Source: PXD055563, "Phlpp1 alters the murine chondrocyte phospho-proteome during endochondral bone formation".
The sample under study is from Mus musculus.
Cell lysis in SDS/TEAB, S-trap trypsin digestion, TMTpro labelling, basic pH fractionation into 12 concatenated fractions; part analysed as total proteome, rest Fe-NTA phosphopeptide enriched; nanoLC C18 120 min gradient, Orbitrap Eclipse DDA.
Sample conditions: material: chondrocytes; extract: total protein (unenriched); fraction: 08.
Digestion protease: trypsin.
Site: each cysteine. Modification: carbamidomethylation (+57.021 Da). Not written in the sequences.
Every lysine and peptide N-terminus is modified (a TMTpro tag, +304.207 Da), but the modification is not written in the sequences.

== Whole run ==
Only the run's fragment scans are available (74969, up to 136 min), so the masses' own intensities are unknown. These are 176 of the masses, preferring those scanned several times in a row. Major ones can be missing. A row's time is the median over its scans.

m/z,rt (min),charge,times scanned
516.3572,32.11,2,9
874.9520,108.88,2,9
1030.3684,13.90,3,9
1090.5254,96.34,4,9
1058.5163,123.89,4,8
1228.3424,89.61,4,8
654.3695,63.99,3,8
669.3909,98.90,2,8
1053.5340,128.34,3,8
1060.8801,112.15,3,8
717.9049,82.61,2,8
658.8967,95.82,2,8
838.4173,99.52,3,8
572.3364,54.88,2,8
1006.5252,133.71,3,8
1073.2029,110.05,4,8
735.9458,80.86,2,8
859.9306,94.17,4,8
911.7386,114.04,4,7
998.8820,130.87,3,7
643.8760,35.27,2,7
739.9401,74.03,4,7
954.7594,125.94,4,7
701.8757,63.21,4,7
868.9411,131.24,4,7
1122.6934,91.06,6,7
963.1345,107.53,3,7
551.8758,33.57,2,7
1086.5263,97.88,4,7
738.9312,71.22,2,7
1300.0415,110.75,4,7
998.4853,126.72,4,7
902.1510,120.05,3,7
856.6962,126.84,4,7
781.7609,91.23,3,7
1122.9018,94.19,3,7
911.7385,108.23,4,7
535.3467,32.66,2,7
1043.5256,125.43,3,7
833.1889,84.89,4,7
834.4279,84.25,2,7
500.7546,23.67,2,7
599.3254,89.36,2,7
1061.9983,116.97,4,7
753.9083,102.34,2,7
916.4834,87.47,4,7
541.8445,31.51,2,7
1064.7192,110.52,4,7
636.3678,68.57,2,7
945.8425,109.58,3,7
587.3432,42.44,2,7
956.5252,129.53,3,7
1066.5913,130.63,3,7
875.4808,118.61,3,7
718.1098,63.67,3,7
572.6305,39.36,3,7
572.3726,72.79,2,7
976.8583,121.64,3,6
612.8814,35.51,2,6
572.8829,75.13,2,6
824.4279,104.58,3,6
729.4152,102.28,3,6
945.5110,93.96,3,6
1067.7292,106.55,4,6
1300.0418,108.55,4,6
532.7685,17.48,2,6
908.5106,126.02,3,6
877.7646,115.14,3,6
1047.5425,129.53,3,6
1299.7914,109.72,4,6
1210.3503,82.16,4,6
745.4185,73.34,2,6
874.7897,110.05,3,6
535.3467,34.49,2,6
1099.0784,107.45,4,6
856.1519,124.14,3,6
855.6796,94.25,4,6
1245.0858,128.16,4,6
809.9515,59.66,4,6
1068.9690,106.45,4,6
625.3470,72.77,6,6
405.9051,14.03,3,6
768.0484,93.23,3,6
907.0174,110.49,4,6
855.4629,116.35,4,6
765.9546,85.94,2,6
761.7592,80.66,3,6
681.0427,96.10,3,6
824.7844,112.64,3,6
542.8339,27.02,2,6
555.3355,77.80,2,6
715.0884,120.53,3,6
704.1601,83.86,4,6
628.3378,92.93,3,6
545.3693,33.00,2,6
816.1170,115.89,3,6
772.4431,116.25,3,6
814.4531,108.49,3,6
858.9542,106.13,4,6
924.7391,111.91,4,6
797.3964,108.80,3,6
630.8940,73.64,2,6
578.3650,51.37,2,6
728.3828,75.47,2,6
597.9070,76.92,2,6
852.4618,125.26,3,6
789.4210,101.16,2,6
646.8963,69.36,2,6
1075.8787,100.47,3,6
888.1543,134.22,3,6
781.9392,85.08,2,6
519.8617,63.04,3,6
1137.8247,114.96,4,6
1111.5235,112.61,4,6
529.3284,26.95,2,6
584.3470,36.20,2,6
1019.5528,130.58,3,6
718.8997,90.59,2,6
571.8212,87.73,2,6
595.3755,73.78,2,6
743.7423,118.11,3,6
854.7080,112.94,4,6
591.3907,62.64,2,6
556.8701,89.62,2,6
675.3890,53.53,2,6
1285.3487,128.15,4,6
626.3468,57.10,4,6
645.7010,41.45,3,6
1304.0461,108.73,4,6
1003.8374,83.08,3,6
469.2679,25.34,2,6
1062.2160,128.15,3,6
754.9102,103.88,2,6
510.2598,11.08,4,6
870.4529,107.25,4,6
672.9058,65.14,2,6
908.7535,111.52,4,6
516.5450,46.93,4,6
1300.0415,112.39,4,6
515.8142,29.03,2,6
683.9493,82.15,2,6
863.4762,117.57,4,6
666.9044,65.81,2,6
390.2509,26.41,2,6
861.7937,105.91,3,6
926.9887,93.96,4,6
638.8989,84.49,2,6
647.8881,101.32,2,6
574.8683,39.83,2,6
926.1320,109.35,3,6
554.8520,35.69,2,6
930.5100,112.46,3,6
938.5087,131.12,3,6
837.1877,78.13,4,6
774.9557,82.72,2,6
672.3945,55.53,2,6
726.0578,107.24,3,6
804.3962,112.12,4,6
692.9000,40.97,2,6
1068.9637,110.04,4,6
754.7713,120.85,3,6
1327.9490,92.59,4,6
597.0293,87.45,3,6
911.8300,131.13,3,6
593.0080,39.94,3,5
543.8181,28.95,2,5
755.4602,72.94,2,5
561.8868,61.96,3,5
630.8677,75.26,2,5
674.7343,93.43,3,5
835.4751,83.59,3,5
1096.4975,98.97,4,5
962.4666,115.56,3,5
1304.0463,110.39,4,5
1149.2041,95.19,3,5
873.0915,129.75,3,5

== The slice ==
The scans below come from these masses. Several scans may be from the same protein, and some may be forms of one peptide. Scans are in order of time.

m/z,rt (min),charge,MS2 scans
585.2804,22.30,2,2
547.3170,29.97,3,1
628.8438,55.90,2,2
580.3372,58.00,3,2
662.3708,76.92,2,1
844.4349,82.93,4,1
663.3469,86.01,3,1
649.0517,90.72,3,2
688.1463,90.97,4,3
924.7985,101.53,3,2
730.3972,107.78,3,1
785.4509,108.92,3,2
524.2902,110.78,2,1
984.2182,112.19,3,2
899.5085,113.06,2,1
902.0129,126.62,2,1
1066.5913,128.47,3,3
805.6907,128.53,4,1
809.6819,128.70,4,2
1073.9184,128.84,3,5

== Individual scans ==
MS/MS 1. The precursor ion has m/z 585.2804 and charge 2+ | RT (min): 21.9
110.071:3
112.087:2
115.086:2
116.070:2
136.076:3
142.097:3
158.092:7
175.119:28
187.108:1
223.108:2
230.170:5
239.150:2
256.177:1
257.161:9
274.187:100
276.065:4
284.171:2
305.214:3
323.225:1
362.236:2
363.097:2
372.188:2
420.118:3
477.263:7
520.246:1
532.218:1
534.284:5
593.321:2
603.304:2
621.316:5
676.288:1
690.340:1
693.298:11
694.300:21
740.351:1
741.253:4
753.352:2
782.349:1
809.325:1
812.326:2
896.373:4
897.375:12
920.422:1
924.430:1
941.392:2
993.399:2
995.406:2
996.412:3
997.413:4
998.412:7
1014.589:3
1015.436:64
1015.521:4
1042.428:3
Likeliest peptide: GDGSCDVR, probability 99%
From: Filamin-A (Flna, Q8BTM8) (or a close relative)
Peak annotations: 112.087 -> R-NH3 immonium | 158.092 -> y_1-NH3 | 175.119 -> y_1 | 256.177 -> y_2-H2O | 257.161 -> y_2-NH3 | 274.187 -> y_2 | 276.065 -> internal CD | 305.214 -> whole tag | 362.236 -> b_1 | 363.097 -> internal SCD | 372.188 -> y_3-NH3 | 420.118 -> internal DGSC | 477.263 -> b_2 | 532.218 -> y_4-NH3 | 534.284 -> b_3 | 593.321 -> a_4 | 603.304 -> b_4-H2O | 621.316 -> b_4 | 693.298 -> y_6 | 896.373 -> b_6

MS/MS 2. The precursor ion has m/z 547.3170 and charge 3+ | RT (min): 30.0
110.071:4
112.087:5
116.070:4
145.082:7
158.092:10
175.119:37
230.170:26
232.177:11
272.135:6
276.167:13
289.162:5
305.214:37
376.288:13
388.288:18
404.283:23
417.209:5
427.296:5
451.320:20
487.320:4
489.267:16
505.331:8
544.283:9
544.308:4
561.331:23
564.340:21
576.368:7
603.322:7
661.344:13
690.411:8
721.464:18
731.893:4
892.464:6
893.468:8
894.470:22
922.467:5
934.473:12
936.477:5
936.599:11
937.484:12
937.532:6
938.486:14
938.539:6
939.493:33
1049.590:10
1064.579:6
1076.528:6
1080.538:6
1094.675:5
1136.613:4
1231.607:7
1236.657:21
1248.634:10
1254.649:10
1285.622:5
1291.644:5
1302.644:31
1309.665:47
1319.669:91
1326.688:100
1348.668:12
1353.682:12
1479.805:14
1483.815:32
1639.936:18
Likeliest peptide: VTANNDKNR, probability 99%
From: Filamin-A (Flna, Q8BTM8)
Peak annotations: 112.087 -> R-NH3 immonium | 158.092 -> y_1-NH3 | 175.119 -> y_1 | 272.135 -> y_2-NH3 | 289.162 -> y_2 | 305.214 -> whole tag | 376.288 -> a_1 | 404.283 -> b_1 | 487.320 -> b_2-H2O | 505.331 -> b_2 | 576.368 -> b_3 | 690.411 -> b_4 | 721.464 -> y_3 | 1064.579 -> y_6 | 1236.657 -> y_8 | 1639.936 -> p

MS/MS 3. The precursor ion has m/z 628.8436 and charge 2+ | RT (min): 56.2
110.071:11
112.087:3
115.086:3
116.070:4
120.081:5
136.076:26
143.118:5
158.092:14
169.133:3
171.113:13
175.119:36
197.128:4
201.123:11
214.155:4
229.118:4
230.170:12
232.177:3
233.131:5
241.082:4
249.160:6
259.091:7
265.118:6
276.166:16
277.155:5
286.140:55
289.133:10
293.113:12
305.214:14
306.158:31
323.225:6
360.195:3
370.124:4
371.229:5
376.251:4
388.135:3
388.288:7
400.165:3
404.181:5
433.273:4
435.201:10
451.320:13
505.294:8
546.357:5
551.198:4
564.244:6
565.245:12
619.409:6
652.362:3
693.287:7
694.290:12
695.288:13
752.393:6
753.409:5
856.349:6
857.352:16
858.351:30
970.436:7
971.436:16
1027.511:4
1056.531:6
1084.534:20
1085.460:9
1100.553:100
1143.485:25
Likeliest peptide: AEFTVETR, probability 90%
From: Filamin-A (Flna, Q8BTM8)
Peak annotations: 112.087 -> R-NH3 immonium | 120.081 -> F immonium | 158.092 -> y_1-NH3 | 175.119 -> y_1 | 276.166 -> y_2 | 305.214 -> whole tag | 376.251 -> b_1 | 505.294 -> b_2 | 652.362 -> b_3 | 752.393 -> y_6 | 753.409 -> b_4

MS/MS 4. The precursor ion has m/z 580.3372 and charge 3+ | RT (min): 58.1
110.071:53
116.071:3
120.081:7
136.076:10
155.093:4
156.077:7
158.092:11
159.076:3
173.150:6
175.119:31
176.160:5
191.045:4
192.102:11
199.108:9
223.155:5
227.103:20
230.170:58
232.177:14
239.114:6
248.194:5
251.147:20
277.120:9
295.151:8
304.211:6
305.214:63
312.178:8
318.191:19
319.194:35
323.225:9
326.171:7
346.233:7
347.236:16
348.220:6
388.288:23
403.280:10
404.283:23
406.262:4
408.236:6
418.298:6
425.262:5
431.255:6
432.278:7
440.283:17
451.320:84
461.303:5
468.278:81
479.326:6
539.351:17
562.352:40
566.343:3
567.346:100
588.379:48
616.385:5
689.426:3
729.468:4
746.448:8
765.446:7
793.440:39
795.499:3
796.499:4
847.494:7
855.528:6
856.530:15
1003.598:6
Likeliest peptide: YVPEVTGTHK, probability 99%
From: Filamin-A (Flna, Q8BTM8)
Peak annotations: 110.071 -> H immonium | 136.076 -> Y immonium | 159.076 -> internal TG | 199.108 -> internal PE-CO | 227.103 -> internal PE | 239.114 -> internal TH | 305.214 -> whole tag | 326.171 -> internal VPE | 440.283 -> a_1 | 451.320 -> y_1 | 468.278 -> b_1 | 539.351 -> a_2 | 567.346 -> b_2 | 588.379 -> y_2 | 689.426 -> y_3 | 746.448 -> y_4 | 765.446 -> a_4 | 793.440 -> b_4 | 847.494 -> y_5

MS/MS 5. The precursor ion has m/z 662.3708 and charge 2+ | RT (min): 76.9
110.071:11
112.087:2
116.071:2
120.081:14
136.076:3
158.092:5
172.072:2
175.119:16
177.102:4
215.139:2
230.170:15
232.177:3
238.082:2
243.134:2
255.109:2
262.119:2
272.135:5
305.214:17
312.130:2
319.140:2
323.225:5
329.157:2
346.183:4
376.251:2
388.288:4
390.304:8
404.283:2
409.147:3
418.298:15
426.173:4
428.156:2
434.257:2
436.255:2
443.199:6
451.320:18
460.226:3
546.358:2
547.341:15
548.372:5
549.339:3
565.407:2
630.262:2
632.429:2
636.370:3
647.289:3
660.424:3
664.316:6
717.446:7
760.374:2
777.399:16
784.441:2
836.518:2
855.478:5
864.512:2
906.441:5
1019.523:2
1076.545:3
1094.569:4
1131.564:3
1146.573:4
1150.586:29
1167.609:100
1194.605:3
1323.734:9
Likeliest peptide: LEIGFNGNR, probability 99%
From: Transmembrane 9 superfamily member 3 (Tm9sf3, Q9ET30)
Peak annotations: 112.087 -> R-NH3 immonium | 120.081 -> F immonium | 158.092 -> y_1-NH3 | 175.119 -> y_1 | 272.135 -> y_2-NH3 | 305.214 -> whole tag | 319.140 -> internal GFN | 329.157 -> y_3-NH3 | 346.183 -> y_3 | 390.304 -> a_1 | 418.298 -> b_1 | 443.199 -> y_4-NH3 | 460.226 -> y_4 | 547.341 -> b_2 | 632.429 -> a_3 | 647.289 -> y_6-NH3 | 660.424 -> b_3 | 664.316 -> y_6 | 717.446 -> b_4 | 760.374 -> y_7-NH3 | 777.399 -> y_7 | 836.518 -> a_5 | 864.512 -> b_5 | 906.441 -> y_8 | 1323.734 -> p

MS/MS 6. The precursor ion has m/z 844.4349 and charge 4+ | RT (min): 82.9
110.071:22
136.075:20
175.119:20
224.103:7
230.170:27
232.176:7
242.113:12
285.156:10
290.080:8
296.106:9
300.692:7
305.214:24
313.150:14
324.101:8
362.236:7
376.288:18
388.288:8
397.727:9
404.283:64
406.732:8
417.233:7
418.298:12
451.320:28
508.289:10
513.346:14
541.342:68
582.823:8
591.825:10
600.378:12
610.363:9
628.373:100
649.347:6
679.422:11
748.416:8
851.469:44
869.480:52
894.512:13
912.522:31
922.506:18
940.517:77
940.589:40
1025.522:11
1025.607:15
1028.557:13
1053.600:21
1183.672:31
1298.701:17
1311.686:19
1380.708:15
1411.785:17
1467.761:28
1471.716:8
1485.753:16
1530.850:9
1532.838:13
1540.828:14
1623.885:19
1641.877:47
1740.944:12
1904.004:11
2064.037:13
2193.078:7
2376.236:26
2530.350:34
Likeliest peptide: VHSPSGALEECYVTEIDQDKYAVR, probability 99%
From: Filamin-A (Flna, Q8BTM8)
Peak annotations: 110.071 -> H immonium | 136.075 -> Y immonium | 175.119 -> y_1 | 224.103 -> internal PSG-H2O | 242.113 -> internal PSG | 290.080 -> internal EC | 296.106 -> internal CY-CO | 305.214 -> whole tag | 313.150 -> internal PSGA | 324.101 -> internal CY | 376.288 -> a_1 | 397.727 -> b_5-H2O^2+ | 404.283 -> b_1 | 406.732 -> b_5^2+ | 508.289 -> y_4 | 513.346 -> a_2 | 541.342 -> b_2 | 582.823 -> b_9-H2O^2+ | 591.825 -> b_9^2+ | 600.378 -> a_3 | 610.363 -> b_3-H2O | 628.373 -> b_3 | 851.469 -> b_6-H2O | 869.480 -> b_6 | 912.522 -> a_7 | 922.506 -> b_7-H2O | 940.517 -> b_7 | 940.589 -> y_5 | 1025.607 -> a_8 | 1053.600 -> b_8 | 1183.672 -> y_7 | 1298.701 -> y_8 | 1311.686 -> b_10 | 1411.785 -> y_9 | 1471.716 -> b_11 | 1540.828 -> y_10 | 1641.877 -> y_11 | 1740.944 -> y_12 | 1904.004 -> y_13 | 2064.037 -> y_14 | 2193.078 -> y_15

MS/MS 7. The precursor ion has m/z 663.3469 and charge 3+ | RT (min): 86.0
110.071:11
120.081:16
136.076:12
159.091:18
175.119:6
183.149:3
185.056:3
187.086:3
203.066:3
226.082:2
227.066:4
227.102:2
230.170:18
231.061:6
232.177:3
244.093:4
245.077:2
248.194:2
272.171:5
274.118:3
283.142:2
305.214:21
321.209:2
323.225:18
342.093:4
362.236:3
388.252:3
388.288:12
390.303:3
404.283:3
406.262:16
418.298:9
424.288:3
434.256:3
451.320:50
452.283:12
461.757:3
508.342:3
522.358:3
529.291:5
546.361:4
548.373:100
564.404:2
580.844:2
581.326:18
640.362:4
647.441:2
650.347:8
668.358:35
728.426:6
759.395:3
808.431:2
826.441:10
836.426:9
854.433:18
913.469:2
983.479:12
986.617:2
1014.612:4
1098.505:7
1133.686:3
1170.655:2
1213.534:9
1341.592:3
Likeliest peptide: FESWEDDQVPK, probability 99%
From: Lipopolysaccharide-responsive and beige-like anchor protein (Lrba, Q9ESE1)
Peak annotations: 120.081 -> F immonium | 159.091 -> W immonium | 203.066 -> internal DD-CO | 227.066 -> internal ED-H2O | 231.061 -> internal DD | 244.093 -> internal DQ | 245.077 -> internal ED | 274.118 -> internal SW | 305.214 -> whole tag | 388.252 -> y_4^2+ | 424.288 -> a_1 | 451.320 -> y_1 | 452.283 -> b_1 | 548.373 -> y_2 | 581.326 -> b_2 | 640.362 -> a_3 | 647.441 -> y_3 | 650.347 -> b_3-H2O | 668.358 -> b_3 | 826.441 -> a_4 | 836.426 -> b_4-H2O | 854.433 -> b_4 | 983.479 -> b_5 | 1098.505 -> b_6 | 1213.534 -> b_7 | 1341.592 -> b_8

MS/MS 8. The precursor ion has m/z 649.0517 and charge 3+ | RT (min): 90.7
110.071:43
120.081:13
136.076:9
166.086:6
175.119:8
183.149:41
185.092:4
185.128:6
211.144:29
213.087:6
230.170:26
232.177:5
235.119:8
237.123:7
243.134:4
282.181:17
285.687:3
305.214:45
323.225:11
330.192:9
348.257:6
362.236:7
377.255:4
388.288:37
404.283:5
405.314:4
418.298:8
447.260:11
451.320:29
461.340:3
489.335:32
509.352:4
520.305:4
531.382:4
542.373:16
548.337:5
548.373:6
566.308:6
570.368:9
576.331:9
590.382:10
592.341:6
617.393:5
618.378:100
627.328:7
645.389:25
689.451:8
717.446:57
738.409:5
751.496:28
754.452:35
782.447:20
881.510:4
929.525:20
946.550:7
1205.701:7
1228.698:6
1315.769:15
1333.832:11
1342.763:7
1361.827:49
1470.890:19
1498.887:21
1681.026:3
Likeliest peptide: ALEVPDKHPLAF, probability 98%
From: Large ribosomal subunit protein uL30-like 1 (Rpl7l1, Q9D8M4)
Peak annotations: 110.071 -> H immonium | 120.081 -> F immonium | 166.086 -> y_1 | 237.123 -> y_2 | 282.181 -> internal PLA | 305.214 -> whole tag | 348.257 -> a_1 | 447.260 -> y_4 | 461.340 -> a_2 | 489.335 -> b_2 | 590.382 -> a_3 | 618.378 -> b_3 | 645.389 -> internal PDK | 689.451 -> a_4 | 717.446 -> b_4 | 782.447 -> internal PDKH | 929.525 -> b_6 | 1228.698 -> y_8 | 1333.832 -> a_7 | 1361.827 -> b_7 | 1470.890 -> a_8 | 1498.887 -> b_8

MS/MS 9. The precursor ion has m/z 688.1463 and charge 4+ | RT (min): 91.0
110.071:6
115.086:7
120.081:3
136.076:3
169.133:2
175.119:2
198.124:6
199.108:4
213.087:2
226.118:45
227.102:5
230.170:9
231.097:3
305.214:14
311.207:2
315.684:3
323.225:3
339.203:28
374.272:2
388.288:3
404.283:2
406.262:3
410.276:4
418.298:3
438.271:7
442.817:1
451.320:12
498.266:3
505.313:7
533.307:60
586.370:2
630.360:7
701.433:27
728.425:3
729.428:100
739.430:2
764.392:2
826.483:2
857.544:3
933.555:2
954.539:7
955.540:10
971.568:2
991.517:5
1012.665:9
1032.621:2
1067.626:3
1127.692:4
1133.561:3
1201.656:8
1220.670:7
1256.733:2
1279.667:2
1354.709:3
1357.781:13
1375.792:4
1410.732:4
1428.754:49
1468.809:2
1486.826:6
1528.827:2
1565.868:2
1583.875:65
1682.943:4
Likeliest peptide: PMPVPQLVPETEDEKK, probability 99%
From: Cytosolic acyl coenzyme A thioester hydrolase (Acot7, Q91V12)
Peak annotations: 198.124 -> internal PQ-CO | 199.108 -> internal PE-CO | 213.087 -> internal ET-H2O | 226.118 -> internal PQ | 227.102 -> internal PE | 231.097 -> internal ET | 305.214 -> whole tag | 339.203 -> internal PQL | 374.272 -> a_1 | 438.271 -> internal VPQL | 451.320 -> y_1 | 505.313 -> a_2 | 533.307 -> b_2 | 630.360 -> b_3 | 701.433 -> a_4 | 729.428 -> b_4 | 826.483 -> b_5 | 954.539 -> b_6 | 1012.665 -> y_3 | 1067.626 -> b_7 | 1127.692 -> y_4 | 1256.733 -> y_5 | 1357.781 -> y_6 | 1468.809 -> y_7-H2O | 1486.826 -> y_7 | 1565.868 -> y_8-H2O | 1583.875 -> y_8 | 1682.943 -> y_9

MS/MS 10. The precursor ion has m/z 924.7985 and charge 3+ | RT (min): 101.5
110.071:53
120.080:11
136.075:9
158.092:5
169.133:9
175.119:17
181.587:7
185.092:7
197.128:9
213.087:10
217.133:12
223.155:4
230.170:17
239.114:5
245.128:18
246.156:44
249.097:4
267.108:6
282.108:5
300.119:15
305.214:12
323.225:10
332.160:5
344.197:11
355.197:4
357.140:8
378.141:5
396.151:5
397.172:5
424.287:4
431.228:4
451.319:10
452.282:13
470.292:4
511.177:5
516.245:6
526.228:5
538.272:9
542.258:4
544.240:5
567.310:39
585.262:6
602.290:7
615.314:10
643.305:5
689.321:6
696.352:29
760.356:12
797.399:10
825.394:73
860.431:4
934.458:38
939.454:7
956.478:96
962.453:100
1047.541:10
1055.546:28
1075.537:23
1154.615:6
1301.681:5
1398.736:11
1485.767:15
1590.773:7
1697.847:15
Likeliest peptide: FN(deam)EEHIPDSPFVVPVASPSGDAR, probability 99%
From: Filamin-A (Flna, Q8BTM8)
Peak annotations: 110.071 -> H immonium | 120.080 -> F immonium | 158.092 -> y_1-NH3 | 169.133 -> internal VP-CO | 175.119 -> y_1 | 185.092 -> internal SP | 197.128 -> internal VP | 213.087 -> internal PD | 217.133 -> internal PF-CO | 239.114 -> internal EH-CO | 245.128 -> internal PF | 246.156 -> y_2 | 249.097 -> internal EH-H2O | 267.108 -> internal EH | 282.108 -> internal PDS-H2O | 300.119 -> internal PDS | 305.214 -> whole tag | 332.160 -> internal SPF | 344.197 -> internal PFV | 355.197 -> internal PVAS | 357.140 -> internal PSGD | 378.141 -> internal EEH-H2O | 396.151 -> internal EEH | 397.172 -> internal PDSP | 424.287 -> a_1 | 431.228 -> internal SPFV | 452.282 -> b_1 | 511.177 -> internal N(deam)EEH | 538.272 -> b_6^2+ | 544.240 -> internal PDSPF | 567.310 -> b_2 | 585.262 -> y_6-NH3 | 602.290 -> y_6 | 643.305 -> internal PDSPFV | 689.321 -> y_7 | 696.352 -> b_3 | 760.356 -> y_8 | 797.399 -> a_4 | 825.394 -> b_4 | 934.458 -> a_5 | 939.454 -> y_10-NH3 | 956.478 -> y_10 | 962.453 -> b_5 | 1047.541 -> a_6 | 1055.546 -> y_11 | 1075.537 -> b_6 | 1154.615 -> y_12 | 1301.681 -> y_13 | 1398.736 -> y_14 | 1485.767 -> y_15 | 1697.847 -> y_17

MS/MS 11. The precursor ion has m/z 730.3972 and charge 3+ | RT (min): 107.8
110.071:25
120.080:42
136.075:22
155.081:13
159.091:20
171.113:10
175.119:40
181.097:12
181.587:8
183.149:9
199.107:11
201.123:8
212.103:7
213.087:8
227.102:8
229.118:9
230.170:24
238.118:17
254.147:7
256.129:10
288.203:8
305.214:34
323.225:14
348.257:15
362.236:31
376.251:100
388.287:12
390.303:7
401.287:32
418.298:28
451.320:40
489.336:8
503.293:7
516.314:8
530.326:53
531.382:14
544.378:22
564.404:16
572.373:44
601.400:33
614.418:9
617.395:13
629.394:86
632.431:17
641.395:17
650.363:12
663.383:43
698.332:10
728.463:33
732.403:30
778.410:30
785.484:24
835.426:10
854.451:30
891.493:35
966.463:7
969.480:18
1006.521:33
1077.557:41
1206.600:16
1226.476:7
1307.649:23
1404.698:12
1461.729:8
Likeliest peptide: APGVVGPTEADIDFDIIR, probability 99%
From: Filamin-A (Flna, Q8BTM8)
Peak annotations: 120.080 -> F immonium | 155.081 -> internal PG | 171.113 -> internal PT-CO | 175.119 -> y_1 | 181.097 -> internal PT-H2O | 199.107 -> internal PT | 201.123 -> internal DI-CO | 229.118 -> internal DI | 238.118 -> internal GPT-H2O | 256.129 -> internal GPT | 288.203 -> y_2 | 305.214 -> whole tag | 348.257 -> a_1 | 376.251 -> b_1 | 401.287 -> y_3 | 516.314 -> y_4 | 530.326 -> b_3 | 601.400 -> a_4 | 629.394 -> b_4 | 663.383 -> y_5 | 728.463 -> b_5 | 778.410 -> y_6 | 785.484 -> b_6 | 891.493 -> y_7 | 1006.521 -> y_8 | 1077.557 -> y_9 | 1206.600 -> y_10 | 1307.649 -> y_11 | 1404.698 -> y_12 | 1461.729 -> y_13

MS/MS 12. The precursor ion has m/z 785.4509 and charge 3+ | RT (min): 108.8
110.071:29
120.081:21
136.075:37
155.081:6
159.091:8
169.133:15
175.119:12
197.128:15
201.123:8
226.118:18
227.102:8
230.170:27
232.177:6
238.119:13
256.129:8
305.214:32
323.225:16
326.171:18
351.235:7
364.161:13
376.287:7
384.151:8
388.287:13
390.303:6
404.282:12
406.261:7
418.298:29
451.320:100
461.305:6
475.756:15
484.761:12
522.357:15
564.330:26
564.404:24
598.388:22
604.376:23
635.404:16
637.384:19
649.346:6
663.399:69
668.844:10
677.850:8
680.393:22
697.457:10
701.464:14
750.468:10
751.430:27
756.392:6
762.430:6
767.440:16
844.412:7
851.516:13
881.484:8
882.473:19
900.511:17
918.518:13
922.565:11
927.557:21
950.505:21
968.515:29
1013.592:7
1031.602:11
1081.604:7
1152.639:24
Likeliest peptide: TTGVPASLPVEFTIDAK, probability 99%
From: Filamin-A (Flna, Q8BTM8)
Peak annotations: 120.081 -> F immonium | 238.119 -> internal PAS-H2O | 256.129 -> internal PAS | 305.214 -> whole tag | 326.171 -> internal PVE | 406.261 -> b_1 | 451.320 -> y_1 | 522.357 -> y_2 | 564.330 -> b_3 | 635.404 -> a_4 | 637.384 -> y_3 | 663.399 -> b_4 | 750.468 -> y_4 | 762.430 -> y_11^2+ | 851.516 -> y_5 | 900.511 -> b_7-H2O | 918.518 -> b_7 | 1013.592 -> b_8-H2O | 1031.602 -> b_8

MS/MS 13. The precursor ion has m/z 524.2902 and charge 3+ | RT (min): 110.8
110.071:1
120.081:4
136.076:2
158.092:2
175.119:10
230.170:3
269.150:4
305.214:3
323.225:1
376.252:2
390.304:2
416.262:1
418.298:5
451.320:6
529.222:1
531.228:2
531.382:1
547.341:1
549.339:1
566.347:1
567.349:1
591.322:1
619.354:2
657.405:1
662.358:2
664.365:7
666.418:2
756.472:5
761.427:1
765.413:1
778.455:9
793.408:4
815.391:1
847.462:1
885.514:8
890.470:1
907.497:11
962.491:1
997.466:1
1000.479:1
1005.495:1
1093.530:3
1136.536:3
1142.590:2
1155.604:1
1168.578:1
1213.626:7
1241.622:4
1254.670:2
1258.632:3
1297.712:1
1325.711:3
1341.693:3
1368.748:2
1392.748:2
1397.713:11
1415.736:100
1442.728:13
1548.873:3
Likeliest peptide: LMDEVAGIVAAR plus a sodium ion in place of a proton (+21.982 Da), site not determined, probability 90%
From: Cytosolic acyl coenzyme A thioester hydrolase (Acot7, Q91V12)
Peak annotations: 158.092 -> y_1-NH3 | 175.119 -> y_1 | 305.214 -> whole tag | 390.304 -> a_1 | 416.262 -> y_4 | 418.298 -> b_1 | 549.339 -> b_2 | 657.405 -> y_7 | 664.365 -> b_3 | 756.472 -> y_8 | 815.391 -> b_4 | 890.470 -> y_9-NH3 | 907.497 -> y_9 | 1005.495 -> y_10-NH3 | 1136.536 -> y_11-NH3 | 1155.604 -> b_8 | 1254.670 -> b_9 | 1297.712 -> a_10 | 1325.711 -> b_10

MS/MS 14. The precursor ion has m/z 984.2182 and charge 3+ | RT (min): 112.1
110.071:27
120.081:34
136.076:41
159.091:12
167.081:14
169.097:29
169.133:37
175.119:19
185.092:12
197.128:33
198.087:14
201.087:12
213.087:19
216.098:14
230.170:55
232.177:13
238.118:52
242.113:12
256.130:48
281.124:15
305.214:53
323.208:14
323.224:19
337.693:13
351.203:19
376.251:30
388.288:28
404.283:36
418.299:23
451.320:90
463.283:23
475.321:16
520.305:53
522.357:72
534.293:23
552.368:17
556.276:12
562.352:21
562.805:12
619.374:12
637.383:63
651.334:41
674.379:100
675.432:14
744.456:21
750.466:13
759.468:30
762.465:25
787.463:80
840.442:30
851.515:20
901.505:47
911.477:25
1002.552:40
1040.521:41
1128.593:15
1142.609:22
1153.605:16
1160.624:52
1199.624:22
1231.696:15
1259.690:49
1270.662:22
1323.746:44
Against scan 12, this peptide measures about 596.30 Da heavier. Recurring here: scan 12's y_1, y_2, y_3, y_4 and y_5. Moved by the same mass: that scan's b_1 to 1002.552 (b_8 here), b_3 to 1160.624 (b_10 here), b_4 to 1259.690 (b_11 here).
Likeliest peptide: ASGPGLNTTGVPASLPVEFTIDAK, probability 99%
From: Filamin-A (Flna, Q8BTM8)
Peak annotations: 120.081 -> F immonium | 169.097 -> internal PA | 169.133 -> internal VP-CO | 197.128 -> internal VP | 198.087 -> internal NT-H2O | 216.098 -> internal NT | 238.118 -> internal PAS-H2O | 242.113 -> internal SGP | 256.130 -> internal PAS | 305.214 -> whole tag | 376.251 -> b_1 | 451.320 -> y_1 | 463.283 -> b_2 | 520.305 -> b_3 | 522.357 -> y_2 | 619.374 -> y_3-H2O | 637.383 -> y_3 | 674.379 -> b_5 | 750.466 -> y_4 | 759.468 -> a_6 | 787.463 -> b_6 | 851.515 -> y_5 | 901.505 -> b_7 | 1002.552 -> b_8 | 1142.609 -> b_10-H2O | 1160.624 -> b_10 | 1231.696 -> a_11 | 1259.690 -> b_11 | 1323.746 -> y_9

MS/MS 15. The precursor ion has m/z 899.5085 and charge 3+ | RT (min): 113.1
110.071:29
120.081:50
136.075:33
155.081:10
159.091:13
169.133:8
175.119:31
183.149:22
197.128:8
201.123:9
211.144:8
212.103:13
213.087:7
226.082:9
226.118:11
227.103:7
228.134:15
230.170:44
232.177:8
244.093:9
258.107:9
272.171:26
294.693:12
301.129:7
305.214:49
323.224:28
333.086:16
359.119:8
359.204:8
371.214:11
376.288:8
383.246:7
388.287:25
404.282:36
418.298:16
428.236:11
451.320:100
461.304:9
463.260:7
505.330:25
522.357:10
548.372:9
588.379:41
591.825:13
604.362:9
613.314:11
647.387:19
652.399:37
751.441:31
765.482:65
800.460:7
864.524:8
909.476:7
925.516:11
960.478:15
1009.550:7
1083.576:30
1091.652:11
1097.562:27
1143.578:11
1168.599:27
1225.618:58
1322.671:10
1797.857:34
Likeliest peptide: VTFLCGDAGPLAVGAVIYHK, probability 99%
From: LanC-like protein 2 (Lancl2, Q9JJK2)
Peak annotations: 110.071 -> H immonium | 120.081 -> F immonium | 136.075 -> Y immonium | 155.081 -> internal GP | 183.149 -> internal PL-CO | 211.144 -> internal PL | 226.118 -> internal AGP | 228.134 -> internal AVG | 244.093 -> internal GDA | 294.693 -> y_2^2+ | 301.129 -> internal YH | 305.214 -> whole tag | 333.086 -> internal CGD | 376.288 -> a_1 | 404.282 -> b_1 | 451.320 -> y_1 | 505.330 -> b_2 | 588.379 -> y_2 | 652.399 -> b_3 | 751.441 -> y_3 | 765.482 -> b_4 | 864.524 -> y_4 | 925.516 -> b_5 | 1091.652 -> y_7 | 1097.562 -> b_7 | 1168.599 -> b_8 | 1225.618 -> b_9 | 1322.671 -> b_10

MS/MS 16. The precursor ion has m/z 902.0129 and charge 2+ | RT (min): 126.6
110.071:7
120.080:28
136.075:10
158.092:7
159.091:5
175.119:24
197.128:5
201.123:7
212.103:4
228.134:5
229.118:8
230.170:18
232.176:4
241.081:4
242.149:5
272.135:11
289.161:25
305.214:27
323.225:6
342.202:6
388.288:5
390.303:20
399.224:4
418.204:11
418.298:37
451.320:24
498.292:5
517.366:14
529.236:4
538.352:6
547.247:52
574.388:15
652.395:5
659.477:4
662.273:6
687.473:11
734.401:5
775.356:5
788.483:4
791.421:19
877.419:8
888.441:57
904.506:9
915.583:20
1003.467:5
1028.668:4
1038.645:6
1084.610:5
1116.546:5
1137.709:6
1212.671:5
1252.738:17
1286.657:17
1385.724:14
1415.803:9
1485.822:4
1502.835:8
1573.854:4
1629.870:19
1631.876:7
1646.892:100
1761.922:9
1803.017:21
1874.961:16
Likeliest peptide: LVGILDILDEENR, probability 99%
From: Unconventional myosin-VI (Myo6, Q64331)
Peak annotations: 158.092 -> y_1-NH3 | 175.119 -> y_1 | 201.123 -> internal LD-CO | 229.118 -> internal LD | 272.135 -> y_2-NH3 | 289.161 -> y_2 | 305.214 -> whole tag | 342.202 -> internal ILD | 390.303 -> a_1 | 399.224 -> internal GILD | 418.204 -> y_3 | 418.298 -> b_1 | 517.366 -> b_2 | 529.236 -> y_4-H2O | 547.247 -> y_4 | 574.388 -> b_3 | 659.477 -> a_4 | 662.273 -> y_5 | 687.473 -> b_4 | 775.356 -> y_6 | 888.441 -> y_7 | 915.583 -> b_6 | 1003.467 -> y_8 | 1028.668 -> b_7 | 1116.546 -> y_9 | 1286.657 -> y_11 | 1385.724 -> y_12 | 1803.017 -> p

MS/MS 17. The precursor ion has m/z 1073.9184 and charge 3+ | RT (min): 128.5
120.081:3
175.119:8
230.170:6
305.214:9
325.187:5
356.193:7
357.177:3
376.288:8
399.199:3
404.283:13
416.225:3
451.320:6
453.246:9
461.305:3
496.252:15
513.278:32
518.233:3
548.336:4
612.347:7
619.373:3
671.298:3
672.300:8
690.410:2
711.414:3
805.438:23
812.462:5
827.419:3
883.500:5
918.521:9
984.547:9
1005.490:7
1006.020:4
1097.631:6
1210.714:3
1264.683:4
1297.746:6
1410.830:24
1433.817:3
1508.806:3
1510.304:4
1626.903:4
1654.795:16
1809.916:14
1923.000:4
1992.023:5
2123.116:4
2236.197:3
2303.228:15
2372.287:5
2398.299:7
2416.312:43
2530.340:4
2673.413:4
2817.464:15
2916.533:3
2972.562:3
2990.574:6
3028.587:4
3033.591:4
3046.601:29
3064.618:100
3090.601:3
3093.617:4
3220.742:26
Likeliest peptide: VGSAADIPINISETDLSLLTATVVPPSGR, carrying a sodium ion in place of a proton (+21.982 Da) at an undetermined site, probability 90%
From: Filamin-A (Flna, Q8BTM8)
Peak annotations: 175.119 -> y_1 | 305.214 -> whole tag | 325.187 -> internal PIN | 376.288 -> a_1 | 399.199 -> y_4-NH3 | 404.283 -> b_1 | 416.225 -> y_4 | 461.305 -> b_2 | 496.252 -> y_5-NH3 | 513.278 -> y_5 | 548.336 -> b_3 | 612.347 -> y_6 | 619.373 -> b_4 | 690.410 -> b_5 | 711.414 -> y_7 | 805.438 -> y_16-NH3^2+ | 812.462 -> y_8 | 827.419 -> b_6 | 883.500 -> y_9 | 984.547 -> y_10 | 1097.631 -> y_11 | 1210.714 -> y_12 | 1264.683 -> b_10 | 1297.746 -> y_13 | 1410.830 -> y_14 | 1626.903 -> y_16 | 1809.916 -> b_15 | 1923.000 -> b_16 | 1992.023 -> b_17-H2O | 2123.116 -> b_18 | 2236.197 -> b_19 | 2530.340 -> y_24 | 3028.587 -> b_28-NH3

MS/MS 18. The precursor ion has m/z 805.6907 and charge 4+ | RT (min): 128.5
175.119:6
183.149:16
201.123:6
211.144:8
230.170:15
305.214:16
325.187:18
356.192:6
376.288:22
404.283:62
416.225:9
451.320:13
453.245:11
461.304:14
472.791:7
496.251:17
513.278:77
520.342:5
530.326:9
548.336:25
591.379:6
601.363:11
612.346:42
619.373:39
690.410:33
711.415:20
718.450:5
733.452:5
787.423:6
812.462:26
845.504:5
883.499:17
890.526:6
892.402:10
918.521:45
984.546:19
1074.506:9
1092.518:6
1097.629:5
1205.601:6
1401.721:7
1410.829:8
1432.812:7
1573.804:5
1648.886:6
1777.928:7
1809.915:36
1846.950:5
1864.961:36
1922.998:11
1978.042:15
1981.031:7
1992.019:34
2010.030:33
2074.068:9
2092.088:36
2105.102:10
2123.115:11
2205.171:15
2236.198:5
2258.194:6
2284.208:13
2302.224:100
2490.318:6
The same neutral mass as scan 17, in a different charge state and at about the same time. A modification may sit on another residue here, which would move the fragments between the two sites. The peaks in common include scan 17's y_5, y_6, y_7, y_8, y_9, y_10, y_11 and y_14.
Likeliest peptide: VGSAADIPINISETDLSLLTATVVPPSGR, carrying a sodium ion in place of a proton (+21.982 Da) at an undetermined site, probability 90%
From: Filamin-A (Flna, Q8BTM8)
Peak annotations: 175.119 -> y_1 | 183.149 -> internal IP-CO | 201.123 -> internal IS | 211.144 -> internal IP | 305.214 -> whole tag | 325.187 -> internal PIN | 376.288 -> a_1 | 404.283 -> b_1 | 416.225 -> y_4 | 461.304 -> b_2 | 496.251 -> y_5-NH3 | 513.278 -> y_5 | 520.342 -> a_3 | 530.326 -> b_3-H2O | 548.336 -> b_3 | 591.379 -> a_4 | 601.363 -> b_4-H2O | 612.346 -> y_6 | 619.373 -> b_4 | 690.410 -> b_5 | 711.415 -> y_7 | 787.423 -> b_6-H2O | 812.462 -> y_8 | 883.499 -> y_9 | 890.526 -> a_7 | 918.521 -> b_7 | 984.546 -> y_10 | 1097.629 -> y_11 | 1410.829 -> y_14 | 1648.886 -> y_16 | 1777.928 -> y_17 | 1809.915 -> b_15 | 1846.950 -> y_18-H2O | 1864.961 -> y_18 | 1922.998 -> b_16 | 1978.042 -> y_19 | 1992.019 -> b_17-H2O | 2010.030 -> b_17 | 2074.068 -> y_20-H2O | 2092.088 -> y_20 | 2105.102 -> b_18-H2O | 2123.115 -> b_18 | 2205.171 -> y_21 | 2236.198 -> b_19 | 2284.208 -> y_22-H2O | 2302.224 -> y_22

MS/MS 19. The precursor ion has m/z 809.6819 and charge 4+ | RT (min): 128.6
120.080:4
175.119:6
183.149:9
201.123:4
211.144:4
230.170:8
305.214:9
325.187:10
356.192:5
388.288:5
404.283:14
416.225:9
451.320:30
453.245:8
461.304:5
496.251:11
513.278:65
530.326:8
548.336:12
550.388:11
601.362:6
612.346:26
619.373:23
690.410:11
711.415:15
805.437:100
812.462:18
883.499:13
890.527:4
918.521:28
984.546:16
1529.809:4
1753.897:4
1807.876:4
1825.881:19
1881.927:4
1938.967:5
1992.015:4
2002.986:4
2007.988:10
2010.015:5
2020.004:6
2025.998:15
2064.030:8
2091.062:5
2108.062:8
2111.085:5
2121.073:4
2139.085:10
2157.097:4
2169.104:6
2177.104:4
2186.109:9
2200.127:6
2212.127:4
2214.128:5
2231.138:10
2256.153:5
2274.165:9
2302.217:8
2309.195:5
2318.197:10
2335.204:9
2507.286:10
Against scan 18, this peptide measures about 15.96 Da heavier. The peaks in common include scan 18's y_1, y_4, y_5, y_6, y_7, y_8, y_9 and y_10. Shifted by that mass: that scan's b_15 to 1825.881, b_16 to 1938.967, b_17 to 2025.998, b_18 to 2139.085, y_20 to 2108.062.
Likeliest peptide: VGSAADIPINISETDLSLLTATVVPPSGR, carrying a calcium ion in place of two protons (+37.947 Da) at an undetermined site, probability 90%
From: Filamin-A (Flna, Q8BTM8)
Peak annotations: 175.119 -> y_1 | 183.149 -> internal IP-CO | 201.123 -> internal IS | 211.144 -> internal IP | 305.214 -> whole tag | 325.187 -> internal PIN | 404.283 -> b_1 | 416.225 -> y_4 | 461.304 -> b_2 | 496.251 -> y_5-NH3 | 513.278 -> y_5 | 530.326 -> b_3-H2O | 548.336 -> b_3 | 601.362 -> b_4-H2O | 612.346 -> y_6 | 619.373 -> b_4 | 690.410 -> b_5 | 711.415 -> y_7 | 805.437 -> b_6 | 812.462 -> y_8 | 883.499 -> y_9 | 890.527 -> a_7 | 918.521 -> b_7 | 984.546 -> y_10 | 1807.876 -> b_15-H2O | 1825.881 -> b_15 | 1938.967 -> b_16 | 2007.988 -> b_17-H2O | 2025.998 -> b_17 | 2108.062 -> y_20 | 2111.085 -> a_18 | 2121.073 -> b_18-H2O | 2139.085 -> b_18 | 2318.197 -> y_22 | 2335.204 -> b_20-H2O | 2507.286 -> b_22-H2O

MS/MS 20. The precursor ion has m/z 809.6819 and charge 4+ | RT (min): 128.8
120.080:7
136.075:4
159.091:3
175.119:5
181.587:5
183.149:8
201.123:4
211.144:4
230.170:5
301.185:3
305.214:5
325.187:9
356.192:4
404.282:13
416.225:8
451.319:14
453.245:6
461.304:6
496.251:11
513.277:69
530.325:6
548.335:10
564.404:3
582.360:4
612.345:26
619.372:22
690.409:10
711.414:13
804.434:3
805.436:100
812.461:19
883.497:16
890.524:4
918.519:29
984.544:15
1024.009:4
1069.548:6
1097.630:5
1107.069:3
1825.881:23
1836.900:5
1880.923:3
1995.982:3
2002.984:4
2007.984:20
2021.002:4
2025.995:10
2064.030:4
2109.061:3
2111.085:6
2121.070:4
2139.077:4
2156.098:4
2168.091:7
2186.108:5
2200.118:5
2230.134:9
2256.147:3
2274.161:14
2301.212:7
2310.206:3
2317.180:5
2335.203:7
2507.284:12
The same precursor as scan 19 and at about the same time. The peaks in common include scan 19's y_1, y_4, y_5, y_6, y_7, y_8, y_9 and y_10.
Likeliest peptide: VGSAADIPINISETDLSLLTATVVPPSGR plus a calcium ion in place of two protons (+37.947 Da), site not determined, probability 90%
From: Filamin-A (Flna, Q8BTM8)
Peak annotations: 175.119 -> y_1 | 183.149 -> internal IP-CO | 201.123 -> internal IS | 211.144 -> internal IP | 305.214 -> whole tag | 325.187 -> internal PIN | 404.282 -> b_1 | 416.225 -> y_4 | 461.304 -> b_2 | 496.251 -> y_5-NH3 | 513.277 -> y_5 | 530.325 -> b_3-H2O | 548.335 -> b_3 | 612.345 -> y_6 | 619.372 -> b_4 | 690.409 -> b_5 | 711.414 -> y_7 | 805.436 -> b_6 | 812.461 -> y_8 | 883.497 -> y_9 | 890.524 -> a_7 | 918.519 -> b_7 | 984.544 -> y_10 | 1097.630 -> y_11 | 1825.881 -> b_15 | 1880.923 -> y_18 | 2007.984 -> b_17-H2O | 2025.995 -> b_17 | 2111.085 -> a_18 | 2121.070 -> b_18-H2O | 2139.077 -> b_18 | 2335.203 -> b_20-H2O | 2507.284 -> b_22-H2O

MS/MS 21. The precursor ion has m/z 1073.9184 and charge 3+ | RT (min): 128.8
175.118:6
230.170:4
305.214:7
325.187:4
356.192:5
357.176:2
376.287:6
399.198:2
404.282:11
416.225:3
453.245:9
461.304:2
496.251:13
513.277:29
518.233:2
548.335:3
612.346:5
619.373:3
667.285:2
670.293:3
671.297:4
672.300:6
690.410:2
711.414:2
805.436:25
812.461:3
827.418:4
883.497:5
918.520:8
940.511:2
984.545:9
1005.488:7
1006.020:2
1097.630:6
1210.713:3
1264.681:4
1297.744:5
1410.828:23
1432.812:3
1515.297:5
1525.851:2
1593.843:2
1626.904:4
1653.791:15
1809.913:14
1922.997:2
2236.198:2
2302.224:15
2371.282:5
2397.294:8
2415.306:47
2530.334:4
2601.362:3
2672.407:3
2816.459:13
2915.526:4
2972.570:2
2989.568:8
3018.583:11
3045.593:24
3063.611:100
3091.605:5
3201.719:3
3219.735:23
Same precursor as scan 17 and at about the same time. A modification may sit on another residue here, which would move the fragments between the two sites. Shared peaks include that scan's y_9, y_10, y_11, y_12, y_13, y_14, y_16 and y_24.
Likeliest peptide: VGSAADIPINISETDLSLLTATVVPPSGR with a sodium ion in place of a proton (+21.982 Da) (unlocalised), probability 90%
From: Filamin-A (Flna, Q8BTM8)
Peak annotations: 175.118 -> y_1 | 305.214 -> whole tag | 325.187 -> internal PIN | 376.287 -> a_1 | 399.198 -> y_4-NH3 | 404.282 -> b_1 | 416.225 -> y_4 | 461.304 -> b_2 | 496.251 -> y_5-NH3 | 513.277 -> y_5 | 548.335 -> b_3 | 612.346 -> y_6 | 619.373 -> b_4 | 690.410 -> b_5 | 711.414 -> y_7 | 805.436 -> b_6 | 812.461 -> y_8 | 883.497 -> y_9 | 918.520 -> b_7 | 984.545 -> y_10 | 1097.630 -> y_11 | 1210.713 -> y_12 | 1297.744 -> y_13 | 1410.828 -> y_14 | 1525.851 -> y_15 | 1593.843 -> b_13 | 1626.904 -> y_16 | 1809.913 -> b_15 | 1922.997 -> b_16 | 2236.198 -> b_19 | 2302.224 -> y_22 | 2397.294 -> y_23-H2O | 2415.306 -> y_23 | 2530.334 -> y_24 | 2601.362 -> y_25 | 2672.407 -> y_26 | 2816.459 -> y_28 | 3219.735 -> p

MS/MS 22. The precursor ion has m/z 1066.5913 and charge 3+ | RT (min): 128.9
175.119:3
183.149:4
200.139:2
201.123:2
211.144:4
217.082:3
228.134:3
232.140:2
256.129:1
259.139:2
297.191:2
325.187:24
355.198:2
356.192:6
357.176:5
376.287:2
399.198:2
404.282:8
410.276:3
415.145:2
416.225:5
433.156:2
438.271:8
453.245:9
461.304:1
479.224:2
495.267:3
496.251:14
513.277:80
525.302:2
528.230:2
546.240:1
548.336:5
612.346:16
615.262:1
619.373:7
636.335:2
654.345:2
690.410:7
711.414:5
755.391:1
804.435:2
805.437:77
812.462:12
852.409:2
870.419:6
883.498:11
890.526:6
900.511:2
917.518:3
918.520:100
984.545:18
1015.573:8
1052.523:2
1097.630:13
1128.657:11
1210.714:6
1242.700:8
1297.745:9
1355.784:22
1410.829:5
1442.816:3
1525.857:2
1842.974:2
Compared with scan 17, the neutral mass is about 21.98 Da lighter. The peaks in common include that scan's y_7, y_8, y_9, y_10, y_11, y_12, y_13 and y_14. Shifted by that mass: scan 17's b_6 to 805.437, b_10 to 1242.700.
Likeliest peptide: VGSAADIPINISETDLSLLTATVVPPSGR, probability 99%
From: Filamin-A (Flna, Q8BTM8)
Peak annotations: 175.119 -> y_1 | 183.149 -> internal IP-CO | 200.139 -> internal IN-CO | 201.123 -> internal IS | 211.144 -> internal IP | 217.082 -> internal SE | 228.134 -> internal IN | 232.140 -> y_2 | 325.187 -> internal PIN | 376.287 -> a_1 | 399.198 -> y_4-NH3 | 404.282 -> b_1 | 416.225 -> y_4 | 433.156 -> internal SETD | 438.271 -> internal IPIN | 461.304 -> b_2 | 495.267 -> y_5-H2O | 496.251 -> y_5-NH3 | 513.277 -> y_5 | 525.302 -> internal PINIS | 548.336 -> b_3 | 612.346 -> y_6 | 619.373 -> b_4 | 654.345 -> internal PINISE | 690.410 -> b_5 | 711.414 -> y_7 | 805.437 -> b_6 | 812.462 -> y_8 | 883.498 -> y_9 | 890.526 -> a_7 | 900.511 -> b_7-H2O | 918.520 -> b_7 | 984.545 -> y_10 | 1015.573 -> b_8 | 1097.630 -> y_11 | 1128.657 -> b_9 | 1210.714 -> y_12 | 1242.700 -> b_10 | 1297.745 -> y_13 | 1355.784 -> b_11 | 1410.829 -> y_14 | 1442.816 -> b_12 | 1525.857 -> y_15 | 1842.974 -> y_18

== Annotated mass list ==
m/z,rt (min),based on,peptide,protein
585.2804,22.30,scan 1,GDGSCDVR,Flna (or a close relative)
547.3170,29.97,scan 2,VTANNDKNR,Flna
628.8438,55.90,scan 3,AEFTVETR,Flna
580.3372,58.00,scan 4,YVPEVTGTHK,Flna
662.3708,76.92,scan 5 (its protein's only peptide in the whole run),LEIGFNGNR,Tm9sf3 (rests on one peptide)
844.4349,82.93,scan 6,VHSPSGALEECYVTEIDQDKYAVR,Flna
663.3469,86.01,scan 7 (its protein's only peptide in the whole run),FESWEDDQVPK,Lrba (rests on one peptide)
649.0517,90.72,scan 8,ALEVPDKHPLAF,Rpl7l1
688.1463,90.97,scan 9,PMPVPQLVPETEDEKK,Acot7
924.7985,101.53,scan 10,FN(deam)EEHIPDSPFVVPVASPSGDAR,Flna
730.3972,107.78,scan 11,APGVVGPTEADIDFDIIR,Flna
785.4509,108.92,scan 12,TTGVPASLPVEFTIDAK,Flna
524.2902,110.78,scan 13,LMDEVAGIVAAR with a sodium ion in place of a proton (+21.982 Da); the site is not settled,Acot7
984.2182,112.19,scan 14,ASGPGLNTTGVPASLPVEFTIDAK,Flna
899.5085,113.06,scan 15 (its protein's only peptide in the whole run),VTFLCGDAGPLAVGAVIYHK,Lancl2 (rests on one peptide)
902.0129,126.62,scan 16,LVGILDILDEENR,Myo6
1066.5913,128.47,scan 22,VGSAADIPINISETDLSLLTATVVPPSGR,Flna
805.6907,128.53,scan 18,"VGSAADIPINISETDLSLLTATVVPPSGR and a sodium ion in place of a proton (+21.982 Da), position not fixed by the fragments",Flna
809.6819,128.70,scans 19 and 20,"VGSAADIPINISETDLSLLTATVVPPSGR plus a calcium ion in place of two protons (+37.947 Da), site not determined",Flna
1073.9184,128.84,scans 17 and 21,VGSAADIPINISETDLSLLTATVVPPSGR with a sodium ion in place of a proton (+21.982 Da) (unlocalised),Flna

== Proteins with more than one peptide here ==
- Scans 1, 2, 3, 4, 6, 10, 11, 12, 14, 17, 18, 19, 20, 21 and 22: 10 peptides of Filamin-A (Flna, Q8BTM8). These scans cover residues 302-309, 332-340, 346-355, 627-634, 811-828, 1550-1573, 1965-1993, 2311-2333 and 2368-2391 of its 2647 residues. 1 of the peptides could also come from a close relative.
- Scans 9 and 13: 2 peptides of Cytosolic acyl coenzyme A thioester hydrolase (Acot7, Q91V12). These scans cover residues 254-265 and 342-357 of its 381 residues.